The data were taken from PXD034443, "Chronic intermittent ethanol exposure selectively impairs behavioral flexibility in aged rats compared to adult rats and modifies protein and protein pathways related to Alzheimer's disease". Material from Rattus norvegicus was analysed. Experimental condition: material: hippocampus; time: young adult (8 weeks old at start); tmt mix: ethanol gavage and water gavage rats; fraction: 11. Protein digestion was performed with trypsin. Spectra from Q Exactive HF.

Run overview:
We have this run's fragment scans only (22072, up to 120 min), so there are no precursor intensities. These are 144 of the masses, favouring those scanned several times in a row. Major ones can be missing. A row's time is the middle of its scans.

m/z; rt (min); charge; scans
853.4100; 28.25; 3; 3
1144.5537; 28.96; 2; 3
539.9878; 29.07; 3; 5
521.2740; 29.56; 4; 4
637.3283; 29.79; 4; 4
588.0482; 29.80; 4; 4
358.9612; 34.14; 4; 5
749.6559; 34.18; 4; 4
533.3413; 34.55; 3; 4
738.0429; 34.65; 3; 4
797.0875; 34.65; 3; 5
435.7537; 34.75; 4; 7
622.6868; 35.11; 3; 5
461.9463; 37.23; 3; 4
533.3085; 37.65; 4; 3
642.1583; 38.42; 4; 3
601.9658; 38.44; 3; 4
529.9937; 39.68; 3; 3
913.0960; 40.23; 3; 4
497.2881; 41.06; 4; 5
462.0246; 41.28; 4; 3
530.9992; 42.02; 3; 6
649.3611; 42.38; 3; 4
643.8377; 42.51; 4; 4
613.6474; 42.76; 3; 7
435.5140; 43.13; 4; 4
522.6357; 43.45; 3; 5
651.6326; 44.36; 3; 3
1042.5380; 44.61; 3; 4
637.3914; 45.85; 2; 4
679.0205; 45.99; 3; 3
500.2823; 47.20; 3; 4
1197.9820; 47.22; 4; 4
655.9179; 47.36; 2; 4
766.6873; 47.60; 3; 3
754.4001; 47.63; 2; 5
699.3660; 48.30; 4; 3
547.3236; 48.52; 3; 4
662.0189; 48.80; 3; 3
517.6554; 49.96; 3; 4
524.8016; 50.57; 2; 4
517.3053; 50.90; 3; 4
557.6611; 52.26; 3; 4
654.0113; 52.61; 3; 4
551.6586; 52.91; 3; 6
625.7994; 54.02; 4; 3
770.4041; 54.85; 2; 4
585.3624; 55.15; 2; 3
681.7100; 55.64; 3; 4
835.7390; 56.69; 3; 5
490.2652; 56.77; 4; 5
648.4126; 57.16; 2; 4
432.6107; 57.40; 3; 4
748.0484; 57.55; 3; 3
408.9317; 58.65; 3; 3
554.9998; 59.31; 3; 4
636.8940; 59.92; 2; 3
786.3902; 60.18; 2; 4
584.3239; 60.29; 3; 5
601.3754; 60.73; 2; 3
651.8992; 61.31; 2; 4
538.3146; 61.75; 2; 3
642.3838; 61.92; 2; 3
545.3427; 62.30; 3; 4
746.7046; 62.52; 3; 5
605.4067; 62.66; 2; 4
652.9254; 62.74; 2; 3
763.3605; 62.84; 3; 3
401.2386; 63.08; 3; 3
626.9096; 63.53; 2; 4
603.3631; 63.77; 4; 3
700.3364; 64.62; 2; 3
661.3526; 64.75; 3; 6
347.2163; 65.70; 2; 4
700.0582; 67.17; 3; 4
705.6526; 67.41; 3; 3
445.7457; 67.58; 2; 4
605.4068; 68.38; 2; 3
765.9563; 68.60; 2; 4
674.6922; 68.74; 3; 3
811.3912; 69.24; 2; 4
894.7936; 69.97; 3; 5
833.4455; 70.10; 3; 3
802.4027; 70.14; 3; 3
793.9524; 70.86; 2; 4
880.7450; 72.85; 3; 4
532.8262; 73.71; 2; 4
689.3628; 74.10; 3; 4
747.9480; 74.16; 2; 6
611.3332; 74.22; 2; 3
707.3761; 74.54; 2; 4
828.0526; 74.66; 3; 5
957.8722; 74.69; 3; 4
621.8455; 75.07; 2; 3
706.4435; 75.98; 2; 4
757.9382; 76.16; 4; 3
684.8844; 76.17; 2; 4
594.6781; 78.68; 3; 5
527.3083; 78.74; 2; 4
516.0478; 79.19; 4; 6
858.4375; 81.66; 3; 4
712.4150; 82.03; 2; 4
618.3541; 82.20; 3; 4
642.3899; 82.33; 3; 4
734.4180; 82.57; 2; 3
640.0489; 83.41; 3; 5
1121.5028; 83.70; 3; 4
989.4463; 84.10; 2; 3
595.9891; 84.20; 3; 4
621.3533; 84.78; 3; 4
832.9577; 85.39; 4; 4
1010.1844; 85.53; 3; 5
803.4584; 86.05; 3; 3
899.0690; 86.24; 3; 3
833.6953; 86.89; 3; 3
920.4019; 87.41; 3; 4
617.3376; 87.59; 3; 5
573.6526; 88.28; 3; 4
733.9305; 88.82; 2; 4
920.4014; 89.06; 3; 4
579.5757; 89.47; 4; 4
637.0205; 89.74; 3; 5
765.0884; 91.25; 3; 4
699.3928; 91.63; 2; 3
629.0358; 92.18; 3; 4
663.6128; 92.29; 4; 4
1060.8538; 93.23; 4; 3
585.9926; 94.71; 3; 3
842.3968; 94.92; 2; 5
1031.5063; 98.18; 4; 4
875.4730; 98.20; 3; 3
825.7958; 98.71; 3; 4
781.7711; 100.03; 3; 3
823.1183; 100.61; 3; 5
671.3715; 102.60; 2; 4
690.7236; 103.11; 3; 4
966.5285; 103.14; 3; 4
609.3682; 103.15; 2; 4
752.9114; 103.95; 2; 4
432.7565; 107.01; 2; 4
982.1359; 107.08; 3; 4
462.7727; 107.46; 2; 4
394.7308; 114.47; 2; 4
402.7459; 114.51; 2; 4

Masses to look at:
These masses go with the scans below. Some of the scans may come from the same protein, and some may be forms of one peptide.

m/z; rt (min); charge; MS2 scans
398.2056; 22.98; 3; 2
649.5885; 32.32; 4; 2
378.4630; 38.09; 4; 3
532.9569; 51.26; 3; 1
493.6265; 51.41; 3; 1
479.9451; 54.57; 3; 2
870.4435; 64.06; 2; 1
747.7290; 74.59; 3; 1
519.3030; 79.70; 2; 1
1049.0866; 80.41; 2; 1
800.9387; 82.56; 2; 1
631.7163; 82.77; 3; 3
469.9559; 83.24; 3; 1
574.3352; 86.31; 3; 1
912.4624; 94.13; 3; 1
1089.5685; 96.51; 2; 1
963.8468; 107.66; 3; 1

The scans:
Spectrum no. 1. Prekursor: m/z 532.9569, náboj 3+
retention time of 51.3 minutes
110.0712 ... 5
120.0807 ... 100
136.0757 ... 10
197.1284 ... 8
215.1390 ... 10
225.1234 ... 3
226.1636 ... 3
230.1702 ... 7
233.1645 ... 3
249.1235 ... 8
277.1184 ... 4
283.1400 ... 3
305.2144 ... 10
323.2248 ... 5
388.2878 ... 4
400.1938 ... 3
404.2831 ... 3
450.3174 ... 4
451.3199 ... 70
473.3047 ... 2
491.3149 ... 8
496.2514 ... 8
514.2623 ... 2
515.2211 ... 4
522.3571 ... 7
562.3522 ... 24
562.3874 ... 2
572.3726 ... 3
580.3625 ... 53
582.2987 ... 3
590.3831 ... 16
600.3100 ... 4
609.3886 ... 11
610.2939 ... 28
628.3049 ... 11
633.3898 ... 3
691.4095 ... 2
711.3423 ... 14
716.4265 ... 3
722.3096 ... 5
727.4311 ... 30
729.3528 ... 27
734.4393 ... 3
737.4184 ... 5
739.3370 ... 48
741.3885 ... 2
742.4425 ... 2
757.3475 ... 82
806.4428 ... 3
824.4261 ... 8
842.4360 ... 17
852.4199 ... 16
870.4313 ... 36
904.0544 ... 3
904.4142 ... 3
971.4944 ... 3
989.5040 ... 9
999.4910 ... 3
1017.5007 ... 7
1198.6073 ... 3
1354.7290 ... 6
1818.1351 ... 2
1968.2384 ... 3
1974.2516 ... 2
Peak annotations: 451.3199 = y(1); 226.1636 = y(1)^2+; 580.3625 = y(2); 727.4311 = y(3); 1354.7290 = y(8); 514.2623 = b(4); 628.3049 = b(5); 757.3475 = b(6); 870.4313 = b(7); 1017.5007 = b(8); 562.3522 = y(2)-18; 225.1234 = b(2)-18; 496.2514 = b(4)-18; 249.1235 = b(4)-17^2+; 610.2939 = b(5)-18; 739.3370 = b(6)-18; 852.4199 = b(7)-18; 999.4910 = b(8)-18; 215.1390 = a(2); 600.3100 = a(5); 729.3528 = a(6); 842.4360 = a(7); 989.5040 = a(8); 277.1184 = int(FE); 400.1938 = int(RNE); 515.2211 = int(DRNE); 120.0807 = Imm-F; 305.2144 = cleaved tag
Sequence: ELDRNELFEK(+304.21)
Confidence: 0.99
Protein: Dynamin-like GTPase OPA1, mitochondrial (Opa1, Q2TA68)

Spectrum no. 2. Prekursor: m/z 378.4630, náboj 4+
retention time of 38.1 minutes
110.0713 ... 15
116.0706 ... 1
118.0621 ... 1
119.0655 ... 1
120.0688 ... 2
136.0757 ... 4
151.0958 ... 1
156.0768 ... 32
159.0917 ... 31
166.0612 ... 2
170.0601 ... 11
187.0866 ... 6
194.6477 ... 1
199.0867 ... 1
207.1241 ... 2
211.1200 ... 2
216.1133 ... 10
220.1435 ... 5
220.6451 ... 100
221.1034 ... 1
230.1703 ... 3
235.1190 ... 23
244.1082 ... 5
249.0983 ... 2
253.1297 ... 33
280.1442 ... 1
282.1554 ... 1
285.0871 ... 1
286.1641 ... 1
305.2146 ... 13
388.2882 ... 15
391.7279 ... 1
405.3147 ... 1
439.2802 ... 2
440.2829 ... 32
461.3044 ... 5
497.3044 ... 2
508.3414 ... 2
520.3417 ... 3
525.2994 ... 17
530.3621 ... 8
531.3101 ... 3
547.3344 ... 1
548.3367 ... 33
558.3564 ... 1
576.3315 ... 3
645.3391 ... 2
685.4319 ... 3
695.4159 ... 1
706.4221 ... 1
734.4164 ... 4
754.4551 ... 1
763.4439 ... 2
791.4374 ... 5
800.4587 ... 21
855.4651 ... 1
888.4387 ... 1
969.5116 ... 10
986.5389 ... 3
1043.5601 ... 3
Peak annotations: 156.0768 = y(1); 253.1297 = y(2); 685.4319 = y(3); 800.4587 = y(4); 986.5389 = y(5); 1043.5601 = y(6); 525.2994 = b(2); 235.1190 = y(2)-18; 391.7279 = y(4)-18^2+; 969.5116 = y(5)-17; 440.2829 = a(1); 497.3044 = a(2); 216.1133 = int(GW-28); 244.1082 = int(GW); 520.3417 = int(DK(+304.21)-28); 530.3621 = int(K(+304.21)P); 548.3367 = int(DK(+304.21)); 734.4164 = int(WDK(+304.21)); 791.4374 = int(GWDK(+304.21)); 110.0713 = Imm-H; 136.0757 = Imm-Y; 159.0917 = Imm-W; 305.2146 = cleaved tag
Sequence: (+304.21)-YGWDK(+304.21)PH
Confidence: 0.99
Protein: Branched-chain-amino-acid aminotransferase, cytosolic (Bcat1, P54690)

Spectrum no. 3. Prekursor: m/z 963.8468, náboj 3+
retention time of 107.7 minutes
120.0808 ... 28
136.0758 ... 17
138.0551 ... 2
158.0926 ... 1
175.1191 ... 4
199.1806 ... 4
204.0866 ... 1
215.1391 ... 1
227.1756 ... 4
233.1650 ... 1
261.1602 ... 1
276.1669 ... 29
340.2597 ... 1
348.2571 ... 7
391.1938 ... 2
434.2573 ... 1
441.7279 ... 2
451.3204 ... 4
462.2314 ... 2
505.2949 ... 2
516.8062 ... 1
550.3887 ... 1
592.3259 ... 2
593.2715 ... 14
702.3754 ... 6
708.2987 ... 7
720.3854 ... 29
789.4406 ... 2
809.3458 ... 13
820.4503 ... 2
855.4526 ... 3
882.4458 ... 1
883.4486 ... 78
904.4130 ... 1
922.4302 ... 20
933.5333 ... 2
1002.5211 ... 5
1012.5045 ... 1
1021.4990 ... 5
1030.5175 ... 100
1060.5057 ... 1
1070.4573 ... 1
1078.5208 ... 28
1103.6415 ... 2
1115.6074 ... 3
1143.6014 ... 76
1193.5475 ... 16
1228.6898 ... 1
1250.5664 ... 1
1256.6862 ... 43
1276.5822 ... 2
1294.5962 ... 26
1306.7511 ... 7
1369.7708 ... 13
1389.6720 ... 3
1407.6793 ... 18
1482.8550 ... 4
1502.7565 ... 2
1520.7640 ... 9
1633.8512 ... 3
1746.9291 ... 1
Peak annotations: 175.1191 = y(1); 276.1669 = y(2); 391.1938 = y(3); 462.2314 = y(4); 593.2715 = y(5); 708.2987 = y(6); 809.3458 = y(7); 922.4302 = y(8); 1021.4990 = y(9); 1078.5208 = y(10); 1193.5475 = y(11); 1294.5962 = y(12); 1407.6793 = y(13); 1520.7640 = y(14); 1633.8512 = y(15); 1746.9291 = y(16); 434.2573 = b(1); 505.2949 = b(2); 592.3259 = b(3); 720.3854 = b(4); 883.4486 = b(5); 1030.5175 = b(6); 1143.6014 = b(7); 1256.6862 = b(8); 1369.7708 = b(9); 1482.8550 = b(10); 158.0926 = y(1)-17; 904.4130 = y(8)-18; 1060.5057 = y(10)-18; 1276.5822 = y(12)-18; 1389.6720 = y(13)-18; 1502.7565 = y(14)-18; 702.3754 = b(4)-18; 1012.5045 = b(6)-18; 855.4526 = a(5); 1002.5211 = a(6); 1115.6074 = a(7); 1228.6898 = a(8); 199.1806 = int(IL-28); 215.1391 = int(LT); 227.1756 = int(IL); 233.1650 = int(FI-28); 261.1602 = int(FI); 340.2597 = int(ILL); 120.0808 = Imm-F; 136.0758 = Imm-Y
Sequence: (+304.21)-EASQYFILLILTDGVITDMADTR
Confidence: 0.99
Protein: Copine 4 (Cpne4, A0ABK0LVU1)

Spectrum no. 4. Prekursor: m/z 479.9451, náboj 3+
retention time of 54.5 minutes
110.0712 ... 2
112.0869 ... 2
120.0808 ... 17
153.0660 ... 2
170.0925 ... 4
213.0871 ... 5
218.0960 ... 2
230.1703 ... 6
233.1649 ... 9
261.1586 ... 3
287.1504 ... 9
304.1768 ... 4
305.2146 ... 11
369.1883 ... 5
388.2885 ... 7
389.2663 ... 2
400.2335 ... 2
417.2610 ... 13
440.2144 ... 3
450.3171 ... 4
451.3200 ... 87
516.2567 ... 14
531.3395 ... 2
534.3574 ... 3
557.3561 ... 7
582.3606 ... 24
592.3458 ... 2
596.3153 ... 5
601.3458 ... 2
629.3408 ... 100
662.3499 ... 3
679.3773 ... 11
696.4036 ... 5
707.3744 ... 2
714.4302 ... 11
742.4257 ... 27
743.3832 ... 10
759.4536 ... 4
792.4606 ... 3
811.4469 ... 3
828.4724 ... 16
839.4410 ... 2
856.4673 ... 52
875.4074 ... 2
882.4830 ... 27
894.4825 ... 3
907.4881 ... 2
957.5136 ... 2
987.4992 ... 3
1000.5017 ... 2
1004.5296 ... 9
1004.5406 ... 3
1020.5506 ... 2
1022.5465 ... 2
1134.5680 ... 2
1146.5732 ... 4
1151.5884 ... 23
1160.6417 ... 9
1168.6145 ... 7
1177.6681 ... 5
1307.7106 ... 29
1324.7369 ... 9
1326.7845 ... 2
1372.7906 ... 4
Peak annotations: 451.3200 = y(1); 582.3606 = y(2); 696.4036 = y(3); 1177.6681 = y(7); 1324.7369 = y(8); 261.1586 = b(2); 417.2610 = b(3); 629.3408 = b(5); 742.4257 = b(6); 856.4673 = b(7); 987.4992 = b(8); 679.3773 = y(3)-17; 792.4606 = y(4)-17; 907.4881 = y(5)-17; 1004.5406 = y(6)-17; 1160.6417 = y(7)-17; 1307.7106 = y(8)-17; 400.2335 = b(3)-17; 839.4410 = b(7)-17; 233.1649 = a(2); 389.2663 = a(3); 601.3458 = a(5); 714.4302 = a(6); 828.4724 = a(7); 213.0871 = int(PD); 304.1768 = int(FR); 369.1883 = int(RPD); 440.2144 = int(PDLN); 516.2567 = int(FRPD); 112.0869 = Imm-R-17; 120.0808 = Imm-F; 305.2146 = cleaved tag
Sequence: LFRPDLNMK(+304.21)
Confidence: 0.99
Protein: Branched-chain-amino-acid aminotransferase, cytosolic (Bcat1, P54690)

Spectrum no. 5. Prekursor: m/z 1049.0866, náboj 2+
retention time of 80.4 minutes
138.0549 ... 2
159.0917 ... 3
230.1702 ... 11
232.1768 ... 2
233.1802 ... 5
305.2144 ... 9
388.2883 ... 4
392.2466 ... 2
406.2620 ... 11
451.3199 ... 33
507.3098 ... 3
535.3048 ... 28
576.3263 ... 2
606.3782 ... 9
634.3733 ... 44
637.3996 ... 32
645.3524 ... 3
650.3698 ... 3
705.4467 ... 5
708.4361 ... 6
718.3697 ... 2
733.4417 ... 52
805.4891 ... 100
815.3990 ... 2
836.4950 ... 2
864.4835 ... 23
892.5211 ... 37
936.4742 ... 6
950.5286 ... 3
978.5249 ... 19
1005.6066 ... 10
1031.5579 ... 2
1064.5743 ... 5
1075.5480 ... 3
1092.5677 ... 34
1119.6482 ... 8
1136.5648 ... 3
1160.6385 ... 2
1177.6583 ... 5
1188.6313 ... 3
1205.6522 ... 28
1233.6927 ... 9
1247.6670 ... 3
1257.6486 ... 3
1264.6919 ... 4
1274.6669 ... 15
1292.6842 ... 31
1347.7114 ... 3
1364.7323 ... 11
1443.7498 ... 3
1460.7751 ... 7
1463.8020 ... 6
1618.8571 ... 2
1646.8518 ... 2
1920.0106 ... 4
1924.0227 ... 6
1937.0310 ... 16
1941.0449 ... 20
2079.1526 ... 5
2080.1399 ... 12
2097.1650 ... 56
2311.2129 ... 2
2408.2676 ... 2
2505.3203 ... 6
Peak annotations: 451.3199 = y(1); 637.3996 = y(2); 708.4361 = y(3); 805.4891 = y(4); 892.5211 = y(5); 1005.6066 = y(6); 1119.6482 = y(7); 1233.6927 = y(8); 1364.7323 = y(9); 1463.8020 = y(10); 406.2620 = b(1); 535.3048 = b(2); 634.3733 = b(3); 733.4417 = b(4); 864.4835 = b(5); 978.5249 = b(6); 1092.5677 = b(7); 1205.6522 = b(8); 1292.6842 = b(9); 1460.7751 = b(11); 1646.8518 = b(12); 1347.7114 = y(9)-17; 1075.5480 = b(7)-17; 1188.6313 = b(8)-17; 1274.6669 = b(9)-18; 1443.7498 = b(11)-17; 507.3098 = a(2); 606.3782 = a(3); 705.4467 = a(4); 950.5286 = a(6); 1064.5743 = a(7); 1177.6583 = a(8); 1264.6919 = a(9); 1618.8571 = a(12); 2097.1650 = parent; 159.0917 = Imm-W; 305.2144 = cleaved tag
Sequence: (+304.21)-TEVVMNNLSPAWK(+304.21)
Confidence: 0.99
Protein: Copine 4 (Cpne4, A0ABK0LVU1)

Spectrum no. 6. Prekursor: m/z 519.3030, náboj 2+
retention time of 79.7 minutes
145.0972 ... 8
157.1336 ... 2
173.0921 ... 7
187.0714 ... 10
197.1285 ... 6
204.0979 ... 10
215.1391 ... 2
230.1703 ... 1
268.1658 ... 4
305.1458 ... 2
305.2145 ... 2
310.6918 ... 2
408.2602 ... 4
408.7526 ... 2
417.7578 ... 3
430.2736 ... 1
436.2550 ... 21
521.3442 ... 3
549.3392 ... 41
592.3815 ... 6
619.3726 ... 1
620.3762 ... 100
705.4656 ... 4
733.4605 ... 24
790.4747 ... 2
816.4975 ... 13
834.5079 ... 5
Peak annotations: 204.0979 = y(2); 305.1458 = y(3); 436.2550 = b(1); 549.3392 = b(2); 620.3762 = b(3); 733.4605 = b(4); 834.5079 = b(5); 187.0714 = y(2)-17; 816.4975 = b(5)-18; 408.2602 = a(1); 521.3442 = a(2); 592.3815 = a(3); 705.4656 = a(4); 145.0972 = int(TA-28); 173.0921 = int(TA); 197.1285 = int(IT-18); 215.1391 = int(IT); 305.2145 = cleaved tag
Sequence: (+304.21)-MLAITAN
Confidence: 0.98
Protein: Dynamin-like GTPase OPA1, mitochondrial (Opa1, Q2TA68)

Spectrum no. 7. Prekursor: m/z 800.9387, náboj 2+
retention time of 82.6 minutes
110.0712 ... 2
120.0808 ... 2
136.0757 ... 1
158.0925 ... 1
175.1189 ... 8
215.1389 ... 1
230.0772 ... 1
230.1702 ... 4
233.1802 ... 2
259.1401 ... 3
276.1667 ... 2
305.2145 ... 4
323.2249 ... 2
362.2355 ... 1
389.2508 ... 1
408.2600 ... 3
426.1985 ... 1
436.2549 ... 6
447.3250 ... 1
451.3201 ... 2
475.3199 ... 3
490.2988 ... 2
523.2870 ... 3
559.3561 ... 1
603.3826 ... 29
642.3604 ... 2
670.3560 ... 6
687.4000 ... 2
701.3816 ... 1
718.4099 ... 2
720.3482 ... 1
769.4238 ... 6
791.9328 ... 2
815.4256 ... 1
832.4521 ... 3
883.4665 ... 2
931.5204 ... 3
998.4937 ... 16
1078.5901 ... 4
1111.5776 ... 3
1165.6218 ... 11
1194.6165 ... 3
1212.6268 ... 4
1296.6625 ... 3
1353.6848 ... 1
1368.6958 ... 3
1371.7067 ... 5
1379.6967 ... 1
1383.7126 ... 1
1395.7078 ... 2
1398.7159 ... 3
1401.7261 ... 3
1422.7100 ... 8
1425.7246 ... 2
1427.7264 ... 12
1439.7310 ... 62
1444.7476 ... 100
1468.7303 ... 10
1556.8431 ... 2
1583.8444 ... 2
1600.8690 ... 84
Peak annotations: 175.1189 = y(1); 276.1667 = y(2); 389.2508 = y(3); 490.2988 = y(4); 603.3826 = y(5); 718.4099 = y(6); 832.4521 = y(7); 931.5204 = y(8); 1078.5901 = y(9); 1165.6218 = y(10); 436.2549 = b(1); 523.2870 = b(2); 670.3560 = b(3); 769.4238 = b(4); 883.4665 = b(5); 998.4937 = b(6); 1111.5776 = b(7); 1212.6268 = b(8); 158.0925 = y(1)-17; 259.1401 = y(2)-17; 701.3816 = y(6)-17; 815.4256 = y(7)-17; 1194.6165 = b(8)-18; 408.2600 = a(1); 642.3604 = a(3); 791.9328 = parent-18^2+; 1600.8690 = parent; 120.0808 = Imm-F; 305.2145 = cleaved tag
Sequence: (+304.21)-MSFVNDLTITR
Confidence: 0.99
Protein: Adipocyte plasma membrane-associated protein (Apmap, Q7TP48)

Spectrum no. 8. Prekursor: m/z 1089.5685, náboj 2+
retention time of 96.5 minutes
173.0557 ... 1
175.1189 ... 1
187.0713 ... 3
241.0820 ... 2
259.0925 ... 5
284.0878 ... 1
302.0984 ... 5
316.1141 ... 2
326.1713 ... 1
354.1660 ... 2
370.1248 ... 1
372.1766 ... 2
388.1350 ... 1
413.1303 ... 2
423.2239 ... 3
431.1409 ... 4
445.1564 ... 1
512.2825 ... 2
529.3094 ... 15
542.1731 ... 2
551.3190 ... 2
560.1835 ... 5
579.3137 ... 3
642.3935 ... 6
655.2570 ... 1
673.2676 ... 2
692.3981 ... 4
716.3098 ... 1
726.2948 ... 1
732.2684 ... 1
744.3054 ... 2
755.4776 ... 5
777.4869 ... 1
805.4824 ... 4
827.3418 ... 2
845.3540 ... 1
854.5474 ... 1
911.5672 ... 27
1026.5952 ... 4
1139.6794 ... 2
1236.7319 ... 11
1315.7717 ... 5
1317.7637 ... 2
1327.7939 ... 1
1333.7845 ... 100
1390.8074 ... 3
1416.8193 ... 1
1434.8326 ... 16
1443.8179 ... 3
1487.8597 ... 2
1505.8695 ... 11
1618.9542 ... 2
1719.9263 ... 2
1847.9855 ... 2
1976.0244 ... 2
Peak annotations: 175.1189 = y(1); 529.3094 = y(5); 642.3935 = y(6); 755.4776 = y(7); 854.5474 = y(8); 911.5672 = y(9); 1026.5952 = y(10); 1139.6794 = y(11); 1236.7319 = y(12); 1333.7845 = y(13); 1434.8326 = y(14); 1505.8695 = y(15); 1618.9542 = y(16); 173.0557 = b(2); 302.0984 = b(3); 431.1409 = b(4); 560.1835 = b(5); 673.2676 = b(6); 744.3054 = b(7); 845.3540 = b(8); 512.2825 = y(5)-17; 1315.7717 = y(13)-18; 1416.8193 = y(14)-18; 1487.8597 = y(15)-18; 284.0878 = b(3)-18; 413.1303 = b(4)-18; 542.1731 = b(5)-18; 655.2570 = b(6)-18; 726.2948 = b(7)-18; 827.3418 = b(8)-18; 716.3098 = a(7); 187.0713 = int(GE); 241.0820 = int(EE-18); 259.0925 = int(EE); 316.1141 = int(GEE); 326.1713 = int(PLD); 354.1660 = int(EEL-18); 370.1248 = int(EEE-18); 372.1766 = int(EEL); 388.1350 = int(EEE); 423.2239 = int(PPLD); 445.1564 = int(GEEE); 579.3137 = int(PPLDGV)
Sequence: DGEEELATPPLDGVILPGVTR
Confidence: 0.99
Protein: Branched-chain-amino-acid aminotransferase, cytosolic (Bcat1, P54690)

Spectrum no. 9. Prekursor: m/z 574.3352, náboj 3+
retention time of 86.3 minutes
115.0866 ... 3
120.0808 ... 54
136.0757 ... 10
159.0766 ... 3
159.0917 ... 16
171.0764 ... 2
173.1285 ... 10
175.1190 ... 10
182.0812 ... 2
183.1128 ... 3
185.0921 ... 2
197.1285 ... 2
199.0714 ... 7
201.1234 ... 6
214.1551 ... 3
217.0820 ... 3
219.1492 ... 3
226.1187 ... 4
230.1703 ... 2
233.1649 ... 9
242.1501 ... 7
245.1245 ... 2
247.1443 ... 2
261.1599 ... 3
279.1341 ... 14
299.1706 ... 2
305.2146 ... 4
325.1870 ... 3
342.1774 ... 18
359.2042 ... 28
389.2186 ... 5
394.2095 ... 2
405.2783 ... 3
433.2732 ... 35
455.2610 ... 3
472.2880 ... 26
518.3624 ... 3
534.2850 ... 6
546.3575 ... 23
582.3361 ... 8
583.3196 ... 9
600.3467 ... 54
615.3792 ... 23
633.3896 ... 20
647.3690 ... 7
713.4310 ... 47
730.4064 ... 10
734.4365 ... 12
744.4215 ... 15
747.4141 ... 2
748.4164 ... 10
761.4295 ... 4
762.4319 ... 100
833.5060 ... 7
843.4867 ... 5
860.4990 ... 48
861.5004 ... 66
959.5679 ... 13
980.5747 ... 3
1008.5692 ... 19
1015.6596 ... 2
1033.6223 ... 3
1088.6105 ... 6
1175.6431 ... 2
Peak annotations: 175.1190 = y(1); 359.2042 = y(3); 472.2880 = y(4); 600.3467 = y(5); 713.4310 = y(6); 860.4990 = y(7); 959.5679 = y(8); 1088.6105 = y(9); 1175.6431 = y(10); 433.2732 = b(1); 546.3575 = b(2); 633.3896 = b(3); 762.4319 = b(4); 861.5004 = b(5); 1008.5692 = b(6); 245.1245 = y(2)-17; 342.1774 = y(3)-17; 455.2610 = y(4)-17; 582.3361 = y(5)-18; 583.3196 = y(5)-17; 615.3792 = b(3)-18; 744.4215 = b(4)-18; 843.4867 = b(5)-18; 405.2783 = a(1); 518.3624 = a(2); 734.4365 = a(4); 833.5060 = a(5); 980.5747 = a(6); 173.1285 = int(LS-28); 183.1128 = int(LS-18); 185.0921 = int(PS); 199.0714 = int(SE-18); 201.1234 = int(LS); 214.1551 = int(IQ-28); 217.0820 = int(SE); 219.1492 = int(VF-28); 233.1649 = int(FI-28); 242.1501 = int(IQ); 247.1443 = int(VF); 261.1599 = int(FI); 389.2186 = int(FIQ); 120.0808 = Imm-F; 305.2146 = cleaved tag
Sequence: (+304.21)-QLSEVFIQLPSR
Confidence: 0.99
Protein: SWI/SNF-related matrix-associated actin-dependent regulator of chromatin subfamily A member 4 (Smarca4, Q8K1P7)

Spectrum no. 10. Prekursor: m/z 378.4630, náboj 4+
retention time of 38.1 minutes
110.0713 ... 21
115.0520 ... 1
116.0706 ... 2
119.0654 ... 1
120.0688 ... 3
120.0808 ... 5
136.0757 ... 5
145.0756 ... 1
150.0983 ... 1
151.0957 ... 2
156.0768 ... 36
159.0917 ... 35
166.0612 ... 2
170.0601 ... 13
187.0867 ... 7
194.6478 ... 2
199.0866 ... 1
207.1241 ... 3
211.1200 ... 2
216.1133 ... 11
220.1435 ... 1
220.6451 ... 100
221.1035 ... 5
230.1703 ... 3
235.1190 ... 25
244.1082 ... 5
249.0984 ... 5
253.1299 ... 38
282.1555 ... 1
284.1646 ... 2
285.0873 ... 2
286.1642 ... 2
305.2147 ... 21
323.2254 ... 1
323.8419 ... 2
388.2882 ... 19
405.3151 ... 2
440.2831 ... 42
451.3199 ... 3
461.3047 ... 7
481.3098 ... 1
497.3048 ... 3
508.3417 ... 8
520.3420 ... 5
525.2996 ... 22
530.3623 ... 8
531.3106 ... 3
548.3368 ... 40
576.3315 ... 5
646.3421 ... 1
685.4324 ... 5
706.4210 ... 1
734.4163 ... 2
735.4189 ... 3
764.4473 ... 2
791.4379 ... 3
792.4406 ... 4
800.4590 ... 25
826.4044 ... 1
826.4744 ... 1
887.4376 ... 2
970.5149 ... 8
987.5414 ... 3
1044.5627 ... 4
The same precursor as scan 2 and at about the same time. Recurring here: that scan's b(2), y(1), y(2), y(3) and y(4).
Peak annotations: 156.0768 = y(1); 253.1299 = y(2); 685.4324 = y(3); 800.4590 = y(4); 525.2996 = b(2); 826.4044 = b(4); 235.1190 = y(2)-18; 440.2831 = a(1); 497.3048 = a(2); 734.4163 = int(WDK(+304.21)); 791.4379 = int(GWDK(+304.21)); 110.0713 = Imm-H; 136.0757 = Imm-Y; 159.0917 = Imm-W; 305.2147 = cleaved tag
Sequence: (+304.21)-YGWDK(+304.21)PH
Confidence: 0.99
Protein: Branched-chain-amino-acid aminotransferase, cytosolic (Bcat1, P54690)

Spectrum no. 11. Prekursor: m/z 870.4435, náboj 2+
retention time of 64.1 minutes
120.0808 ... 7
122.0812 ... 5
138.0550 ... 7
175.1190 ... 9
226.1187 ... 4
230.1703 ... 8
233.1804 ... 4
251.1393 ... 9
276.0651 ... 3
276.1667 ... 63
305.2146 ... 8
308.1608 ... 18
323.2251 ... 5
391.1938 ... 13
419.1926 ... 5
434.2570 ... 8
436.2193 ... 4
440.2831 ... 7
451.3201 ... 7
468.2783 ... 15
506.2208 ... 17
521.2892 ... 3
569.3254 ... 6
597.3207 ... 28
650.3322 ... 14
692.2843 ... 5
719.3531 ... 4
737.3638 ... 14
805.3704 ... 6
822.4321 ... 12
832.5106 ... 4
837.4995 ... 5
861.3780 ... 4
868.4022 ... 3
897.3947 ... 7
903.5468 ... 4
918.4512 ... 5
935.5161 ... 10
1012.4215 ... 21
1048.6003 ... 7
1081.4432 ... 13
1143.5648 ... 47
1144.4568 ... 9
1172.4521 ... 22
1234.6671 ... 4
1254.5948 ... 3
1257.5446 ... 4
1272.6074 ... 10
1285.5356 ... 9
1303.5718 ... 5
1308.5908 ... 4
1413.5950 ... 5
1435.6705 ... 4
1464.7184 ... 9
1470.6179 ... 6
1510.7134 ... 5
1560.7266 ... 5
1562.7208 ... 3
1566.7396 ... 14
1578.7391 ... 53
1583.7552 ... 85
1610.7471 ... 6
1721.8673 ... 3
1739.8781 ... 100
Peak annotations: 175.1190 = y(1); 276.1667 = y(2); 391.1938 = y(3); 506.2208 = y(4); 692.2843 = y(6); 805.3704 = y(7); 918.4512 = y(8); 1143.5648 = y(10); 1272.6074 = y(11); 468.2783 = b(1); 597.3207 = b(2); 822.4321 = b(4); 935.5161 = b(5); 1048.6003 = b(6); 1234.6671 = b(8); 1464.7184 = b(10); 1254.5948 = y(11)-18; 440.2831 = a(1); 569.3254 = a(2); 1739.8781 = parent; 305.2146 = cleaved tag
Sequence: (+304.21)-YEPQLLADDDTR
Confidence: 0.99
Protein: Protein C1orf43 homolog (Q5XII8)

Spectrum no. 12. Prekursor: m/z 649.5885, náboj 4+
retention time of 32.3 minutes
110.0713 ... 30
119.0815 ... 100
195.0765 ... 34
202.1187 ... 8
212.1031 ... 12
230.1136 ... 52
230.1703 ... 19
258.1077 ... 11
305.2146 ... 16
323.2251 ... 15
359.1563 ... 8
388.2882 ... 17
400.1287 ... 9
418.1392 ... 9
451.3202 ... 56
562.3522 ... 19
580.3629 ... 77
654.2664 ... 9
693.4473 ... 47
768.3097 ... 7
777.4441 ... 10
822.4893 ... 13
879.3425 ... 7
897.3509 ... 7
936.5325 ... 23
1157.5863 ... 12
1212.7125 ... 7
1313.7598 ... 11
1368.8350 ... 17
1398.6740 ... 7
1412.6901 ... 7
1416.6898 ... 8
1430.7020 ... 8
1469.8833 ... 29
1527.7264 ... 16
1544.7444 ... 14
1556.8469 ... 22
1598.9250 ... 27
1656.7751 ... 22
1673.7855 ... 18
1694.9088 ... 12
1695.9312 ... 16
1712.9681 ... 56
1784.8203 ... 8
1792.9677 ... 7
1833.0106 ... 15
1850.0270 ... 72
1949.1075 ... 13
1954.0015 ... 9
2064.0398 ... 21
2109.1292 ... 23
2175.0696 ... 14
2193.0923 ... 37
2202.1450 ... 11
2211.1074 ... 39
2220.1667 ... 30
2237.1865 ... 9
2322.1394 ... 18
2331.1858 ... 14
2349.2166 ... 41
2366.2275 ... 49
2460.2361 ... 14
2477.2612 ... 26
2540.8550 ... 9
Peak annotations: 451.3202 = y(1); 580.3629 = y(2); 693.4473 = y(3); 822.4893 = y(4); 936.5325 = y(5); 1368.8350 = y(6); 1469.8833 = y(7); 1598.9250 = y(8); 1712.9681 = y(9); 1850.0270 = y(10); 1949.1075 = y(11); 2109.1292 = y(12); 2237.1865 = y(13); 2366.2275 = y(14); 230.1136 = b(2); 359.1563 = b(3); 562.3522 = y(2)-18; 1695.9312 = y(9)-17; 1833.0106 = y(10)-17; 2220.1667 = y(13)-17; 2349.2166 = y(14)-17; 2477.2612 = y(15)-17; 212.1031 = b(2)-18; 202.1187 = a(2); 258.1077 = int(QE); 400.1287 = int(EQC(+57.02)-18); 418.1392 = int(EQC(+57.02)); 777.4441 = int(NETK(+304.21)); 110.0713 = Imm-H; 305.2146 = cleaved tag
Sequence: TQEQC(+57.02)VHNETK(+304.21)NELEK(+304.21)
Confidence: 0.99
Protein: Dynamin-like GTPase OPA1, mitochondrial (Opa1, Q2TA68)

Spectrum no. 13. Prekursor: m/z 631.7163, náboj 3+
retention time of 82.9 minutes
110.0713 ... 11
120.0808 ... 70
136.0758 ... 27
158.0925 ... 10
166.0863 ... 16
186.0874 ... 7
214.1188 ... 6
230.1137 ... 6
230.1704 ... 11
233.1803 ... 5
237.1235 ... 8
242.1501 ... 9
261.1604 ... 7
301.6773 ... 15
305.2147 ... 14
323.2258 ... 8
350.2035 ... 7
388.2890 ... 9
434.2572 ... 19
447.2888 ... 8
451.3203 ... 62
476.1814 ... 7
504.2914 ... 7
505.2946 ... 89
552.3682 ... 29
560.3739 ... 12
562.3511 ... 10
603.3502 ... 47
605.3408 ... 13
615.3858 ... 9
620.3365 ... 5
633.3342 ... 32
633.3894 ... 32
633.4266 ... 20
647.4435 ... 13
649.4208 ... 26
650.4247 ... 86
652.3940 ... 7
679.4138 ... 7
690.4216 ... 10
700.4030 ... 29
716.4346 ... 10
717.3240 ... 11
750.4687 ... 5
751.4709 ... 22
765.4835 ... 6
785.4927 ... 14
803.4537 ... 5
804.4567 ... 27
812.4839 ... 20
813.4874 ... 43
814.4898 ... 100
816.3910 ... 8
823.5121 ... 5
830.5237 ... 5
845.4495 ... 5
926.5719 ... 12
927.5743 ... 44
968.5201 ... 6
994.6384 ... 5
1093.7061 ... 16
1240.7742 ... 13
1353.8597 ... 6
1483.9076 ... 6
Peak annotations: 451.3203 = y(1); 552.3682 = y(2); 649.4208 = y(3); 750.4687 = y(4); 434.2572 = b(1); 505.2946 = b(2); 812.4839 = b(5); 120.0808 = Imm-F; 305.2147 = cleaved tag
Sequence: (+304.21)-EAPPIIFATPTK(+304.21)
Confidence: 0.99
Protein: Cytochrome c oxidase subunit 7A2-like, mitochondrial (Cox7a2l_predicted, A6H9M3)

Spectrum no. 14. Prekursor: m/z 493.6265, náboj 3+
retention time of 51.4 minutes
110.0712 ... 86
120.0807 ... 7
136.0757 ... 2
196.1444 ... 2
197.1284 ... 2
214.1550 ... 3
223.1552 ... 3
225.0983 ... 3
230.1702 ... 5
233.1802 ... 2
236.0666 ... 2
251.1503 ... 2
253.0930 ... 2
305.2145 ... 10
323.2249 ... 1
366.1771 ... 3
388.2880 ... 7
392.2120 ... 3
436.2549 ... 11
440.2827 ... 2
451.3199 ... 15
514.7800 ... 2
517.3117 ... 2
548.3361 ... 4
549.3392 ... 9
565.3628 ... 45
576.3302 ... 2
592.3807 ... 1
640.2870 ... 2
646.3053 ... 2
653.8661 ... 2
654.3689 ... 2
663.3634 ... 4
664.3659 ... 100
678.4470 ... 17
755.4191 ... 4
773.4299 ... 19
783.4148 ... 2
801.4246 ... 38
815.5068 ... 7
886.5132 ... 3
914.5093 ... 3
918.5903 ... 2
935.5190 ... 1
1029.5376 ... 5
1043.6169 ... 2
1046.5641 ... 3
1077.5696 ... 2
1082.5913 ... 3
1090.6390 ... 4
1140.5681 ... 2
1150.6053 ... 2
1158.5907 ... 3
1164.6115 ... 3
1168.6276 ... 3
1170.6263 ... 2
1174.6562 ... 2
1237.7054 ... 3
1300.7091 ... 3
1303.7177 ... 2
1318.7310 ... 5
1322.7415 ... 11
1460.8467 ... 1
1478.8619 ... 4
Peak annotations: 451.3199 = y(1); 565.3628 = y(2); 678.4470 = y(3); 815.5068 = y(4); 1043.6169 = y(6); 436.2549 = b(1); 549.3392 = b(2); 664.3659 = b(3); 801.4246 = b(4); 914.5093 = b(5); 514.7800 = b(6)^2+; 548.3361 = y(2)-17; 783.4148 = b(4)-18; 392.2120 = b(4)-18^2+; 773.4299 = a(4); 886.5132 = a(5); 1478.8619 = parent; 223.1552 = int(HL-28); 225.0983 = int(DH-28); 251.1503 = int(HL); 253.0930 = int(DH); 366.1771 = int(LDH); 110.0712 = Imm-H; 305.2145 = cleaved tag
Sequence: (+304.21)-MLDHLNK(+304.21)
Confidence: 0.99
Protein: Liprin-alpha-3 (Ppfia3, Q91Z79)

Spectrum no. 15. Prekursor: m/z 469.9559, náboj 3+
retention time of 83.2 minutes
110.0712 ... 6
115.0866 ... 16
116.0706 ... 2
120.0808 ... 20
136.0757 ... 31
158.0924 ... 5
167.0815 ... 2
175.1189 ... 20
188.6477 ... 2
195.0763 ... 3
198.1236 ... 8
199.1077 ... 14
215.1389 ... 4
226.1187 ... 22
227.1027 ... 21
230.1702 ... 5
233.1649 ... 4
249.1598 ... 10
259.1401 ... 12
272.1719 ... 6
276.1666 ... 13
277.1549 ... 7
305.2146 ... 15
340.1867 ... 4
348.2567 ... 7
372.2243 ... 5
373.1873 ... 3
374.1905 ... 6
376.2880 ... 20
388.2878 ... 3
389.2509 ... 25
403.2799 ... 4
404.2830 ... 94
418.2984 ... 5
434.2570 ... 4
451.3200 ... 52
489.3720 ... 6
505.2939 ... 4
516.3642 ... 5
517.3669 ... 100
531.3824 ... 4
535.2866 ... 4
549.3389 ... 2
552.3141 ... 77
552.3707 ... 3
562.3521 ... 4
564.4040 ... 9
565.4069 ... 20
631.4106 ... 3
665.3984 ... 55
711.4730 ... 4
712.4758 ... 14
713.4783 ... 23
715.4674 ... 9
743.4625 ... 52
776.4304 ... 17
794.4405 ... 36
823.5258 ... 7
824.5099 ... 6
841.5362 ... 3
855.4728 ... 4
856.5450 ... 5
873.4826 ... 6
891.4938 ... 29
Peak annotations: 175.1189 = y(1); 276.1666 = y(2); 389.2509 = y(3); 552.3141 = y(4); 665.3984 = y(5); 794.4405 = y(6); 891.4938 = y(7); 404.2830 = b(1); 517.3669 = b(2); 743.4625 = b(4); 856.5450 = b(5); 158.0924 = y(1)-17; 259.1401 = y(2)-17; 372.2243 = y(3)-17; 535.2866 = y(4)-17; 776.4304 = y(6)-18; 873.4826 = y(7)-18; 376.2880 = a(1); 489.3720 = a(2); 715.4674 = a(4); 199.1077 = int(PE-28); 215.1389 = int(LT); 227.1027 = int(PE); 249.1598 = int(IY-28); 277.1549 = int(IY); 340.1867 = int(LPE); 136.0757 = Imm-Y; 305.2146 = cleaved tag
Sequence: (+304.21)-VLPEIYLTR
Confidence: 0.99
Protein: Plexin-D1 (Plxnd1, D4AA77)

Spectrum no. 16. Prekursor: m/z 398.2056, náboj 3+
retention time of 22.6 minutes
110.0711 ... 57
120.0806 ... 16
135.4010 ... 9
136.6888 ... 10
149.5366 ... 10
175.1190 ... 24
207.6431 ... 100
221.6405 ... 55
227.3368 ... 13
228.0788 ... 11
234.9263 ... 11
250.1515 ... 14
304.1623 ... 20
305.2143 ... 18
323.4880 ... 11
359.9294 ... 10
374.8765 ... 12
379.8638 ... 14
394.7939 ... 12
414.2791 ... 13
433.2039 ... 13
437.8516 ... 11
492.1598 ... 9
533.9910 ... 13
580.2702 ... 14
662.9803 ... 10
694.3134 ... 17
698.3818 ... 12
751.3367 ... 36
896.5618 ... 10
Peak annotations: 175.1190 = y(1); 304.1623 = y(2); 433.2039 = y(3); 580.2702 = y(4); 694.3134 = y(5); 751.3367 = y(6); 221.6405 = b(1)^2+; 250.1515 = b(2)^2+; 414.2791 = a(1); 110.0711 = Imm-H; 120.0806 = Imm-F; 305.2143 = cleaved tag
Sequence: (+304.21)-HGNFEER
Confidence: 0.99
Protein: Liprin-alpha-3 (Ppfia3, Q91Z79)

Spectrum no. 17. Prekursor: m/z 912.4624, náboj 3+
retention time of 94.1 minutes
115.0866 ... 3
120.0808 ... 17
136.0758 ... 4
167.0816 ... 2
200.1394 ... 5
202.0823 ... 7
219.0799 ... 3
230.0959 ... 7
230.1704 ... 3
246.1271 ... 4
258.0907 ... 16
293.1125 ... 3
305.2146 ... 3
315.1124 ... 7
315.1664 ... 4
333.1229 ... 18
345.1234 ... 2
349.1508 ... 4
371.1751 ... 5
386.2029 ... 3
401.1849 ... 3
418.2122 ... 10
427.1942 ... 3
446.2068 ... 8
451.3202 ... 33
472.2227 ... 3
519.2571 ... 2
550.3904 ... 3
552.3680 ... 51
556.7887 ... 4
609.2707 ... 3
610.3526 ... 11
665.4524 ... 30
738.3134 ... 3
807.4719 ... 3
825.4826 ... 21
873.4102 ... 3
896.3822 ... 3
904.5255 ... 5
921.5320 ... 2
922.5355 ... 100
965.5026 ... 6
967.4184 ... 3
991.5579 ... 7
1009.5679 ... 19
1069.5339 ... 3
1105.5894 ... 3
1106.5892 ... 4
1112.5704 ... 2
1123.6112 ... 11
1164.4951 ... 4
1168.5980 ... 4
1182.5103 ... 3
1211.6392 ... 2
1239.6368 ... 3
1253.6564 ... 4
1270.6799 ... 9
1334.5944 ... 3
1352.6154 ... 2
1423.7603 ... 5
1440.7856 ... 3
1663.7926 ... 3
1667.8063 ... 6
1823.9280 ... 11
Peak annotations: 451.3202 = y(1); 552.3680 = y(2); 665.4524 = y(3); 825.4826 = y(4); 922.5355 = y(5); 1009.5679 = y(6); 1123.6112 = y(7); 1270.6799 = y(8); 1440.7856 = y(10); 219.0799 = b(2); 333.1229 = b(3); 446.2068 = b(4); 609.2707 = b(5); 738.3134 = b(6); 896.3822 = b(8); 967.4184 = b(9); 1182.5103 = b(11); 1352.6154 = b(13); 807.4719 = y(4)-18; 904.5255 = y(5)-18; 991.5579 = y(6)-18; 1106.5892 = y(7)-17; 1253.6564 = y(8)-17; 1423.7603 = y(10)-17; 315.1124 = b(3)-18; 1164.4951 = b(11)-18; 1334.5944 = b(13)-18; 418.2122 = a(4); 202.0823 = int(SN); 230.0959 = int(PC(+57.02)-28); 258.0907 = int(PC(+57.02)); 293.1125 = int(YE); 315.1664 = int(SNI); 345.1234 = int(SPC(+57.02)); 349.1508 = int(FNS); 371.1751 = int(PC(+57.02)L); 386.2029 = int(NTLG); 472.2227 = int(PC(+57.02)LT); 120.0808 = Imm-F; 136.0758 = Imm-Y; 305.2146 = cleaved tag
Sequence: MSNIYESAANTLGIFNSPC(+57.02)LTK(+304.21)
Confidence: 0.99
Protein: Copine 4 (Cpne4, A0ABK0LVU1)

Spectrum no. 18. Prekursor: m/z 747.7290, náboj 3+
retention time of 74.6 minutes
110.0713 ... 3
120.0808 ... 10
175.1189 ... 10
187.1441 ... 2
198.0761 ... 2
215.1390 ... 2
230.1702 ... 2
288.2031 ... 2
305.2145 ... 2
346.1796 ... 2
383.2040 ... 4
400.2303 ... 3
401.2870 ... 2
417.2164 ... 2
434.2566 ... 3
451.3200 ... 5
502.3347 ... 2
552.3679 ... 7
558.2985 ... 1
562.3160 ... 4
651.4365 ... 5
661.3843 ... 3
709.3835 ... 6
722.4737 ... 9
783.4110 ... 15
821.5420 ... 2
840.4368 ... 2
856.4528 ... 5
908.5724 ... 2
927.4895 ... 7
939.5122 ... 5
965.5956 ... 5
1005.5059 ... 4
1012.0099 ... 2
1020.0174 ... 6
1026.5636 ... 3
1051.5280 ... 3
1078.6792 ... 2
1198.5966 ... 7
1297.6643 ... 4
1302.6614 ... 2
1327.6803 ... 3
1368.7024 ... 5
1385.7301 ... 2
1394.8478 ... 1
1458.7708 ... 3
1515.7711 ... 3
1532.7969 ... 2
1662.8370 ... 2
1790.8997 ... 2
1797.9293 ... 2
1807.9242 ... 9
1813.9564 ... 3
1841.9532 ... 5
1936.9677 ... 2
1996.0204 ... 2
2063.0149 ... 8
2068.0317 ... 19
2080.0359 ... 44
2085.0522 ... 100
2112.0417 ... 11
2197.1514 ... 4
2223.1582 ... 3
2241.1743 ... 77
Peak annotations: 175.1189 = y(1); 400.2303 = y(4); 558.2985 = y(6); 783.4110 = y(8); 939.5122 = y(9); 1385.7301 = y(13); 1532.7969 = y(14); 840.4368 = y(15)^2+; 1807.9242 = y(16); 434.2566 = b(1); 562.3160 = b(2); 709.3835 = b(3); 856.4528 = b(4); 927.4895 = b(5); 1026.5636 = b(6); 1302.6614 = b(8); 1458.7708 = b(9); 1841.9532 = b(13); 1996.0204 = b(15); 383.2040 = y(4)-17; 1051.5280 = y(10)-17; 1198.5966 = y(11)-17; 1297.6643 = y(12)-17; 1368.7024 = y(13)-17; 1515.7711 = y(14)-17; 1662.8370 = y(15)-17; 1790.8997 = y(16)-17; 1813.9564 = a(13); 2241.1743 = parent; 120.0808 = Imm-F; 305.2145 = cleaved tag
Sequence: (+304.21)-EQFFAVFERPQGTPGAR
Confidence: 0.99
Protein: Plexin-D1 (Plxnd1, D4AA77)

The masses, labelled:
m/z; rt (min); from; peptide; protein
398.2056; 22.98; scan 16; (+304.21)-HGNFEER; Ppfia3
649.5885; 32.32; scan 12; TQEQC(+57.02)VHNETK(+304.21)NELEK(+304.21); Opa1
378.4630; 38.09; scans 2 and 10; (+304.21)-YGWDK(+304.21)PH; Bcat1
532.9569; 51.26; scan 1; ELDRNELFEK(+304.21); Opa1
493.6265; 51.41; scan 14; (+304.21)-MLDHLNK(+304.21); Ppfia3
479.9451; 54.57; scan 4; LFRPDLNMK(+304.21); Bcat1
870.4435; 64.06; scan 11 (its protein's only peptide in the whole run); (+304.21)-YEPQLLADDDTR; Protein C1orf43 homolog (Q5XII8) (rests on one peptide)
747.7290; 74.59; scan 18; (+304.21)-EQFFAVFERPQGTPGAR; Plxnd1
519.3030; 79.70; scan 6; (+304.21)-MLAITAN; Opa1
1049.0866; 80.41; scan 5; (+304.21)-TEVVMNNLSPAWK(+304.21); Cpne4
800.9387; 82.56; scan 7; (+304.21)-MSFVNDLTITR; Apmap
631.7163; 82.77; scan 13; (+304.21)-EAPPIIFATPTK(+304.21); Cytochrome c oxidase subunit 7A2-like, mitochondrial (A6H9M3)
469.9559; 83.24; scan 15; (+304.21)-VLPEIYLTR; Plxnd1
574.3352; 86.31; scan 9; (+304.21)-QLSEVFIQLPSR; Smarca4
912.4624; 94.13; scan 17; MSNIYESAANTLGIFNSPC(+57.02)LTK(+304.21); Cpne4
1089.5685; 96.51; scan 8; DGEEELATPPLDGVILPGVTR; Bcat1
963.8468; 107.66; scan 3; (+304.21)-EASQYFILLILTDGVITDMADTR; Cpne4

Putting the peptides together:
- Scans 1, 6 and 12: 3 peptides of Dynamin-like GTPase OPA1, mitochondrial (Opa1, Q2TA68). These scans cover residues 587-596, 782-797 and 886-892 of its 960 residues.
- Scans 2, 4, 8 and 10: 3 peptides of Branched-chain-amino-acid aminotransferase, cytosolic (Bcat1, P54690). These scans cover residues 91-97, 135-143 and 296-316 of its 411 residues.
- Scans 3, 5 and 17: 3 peptides of Copine 4 (Cpne4, A0ABK0LVU1). These scans cover residues 22-43, 214-226 and 450-472 of its 575 residues.
- Scans 14 and 16: 2 peptides of Liprin-alpha-3 (Ppfia3, Q91Z79). These scans cover residues 392-398 and 981-987 of its 1192 residues.
- Scans 15 and 18: 2 peptides of Plexin-D1 (Plxnd1, D4AA77). These scans cover residues 439-455 and 1769-1777 of its 1996 residues.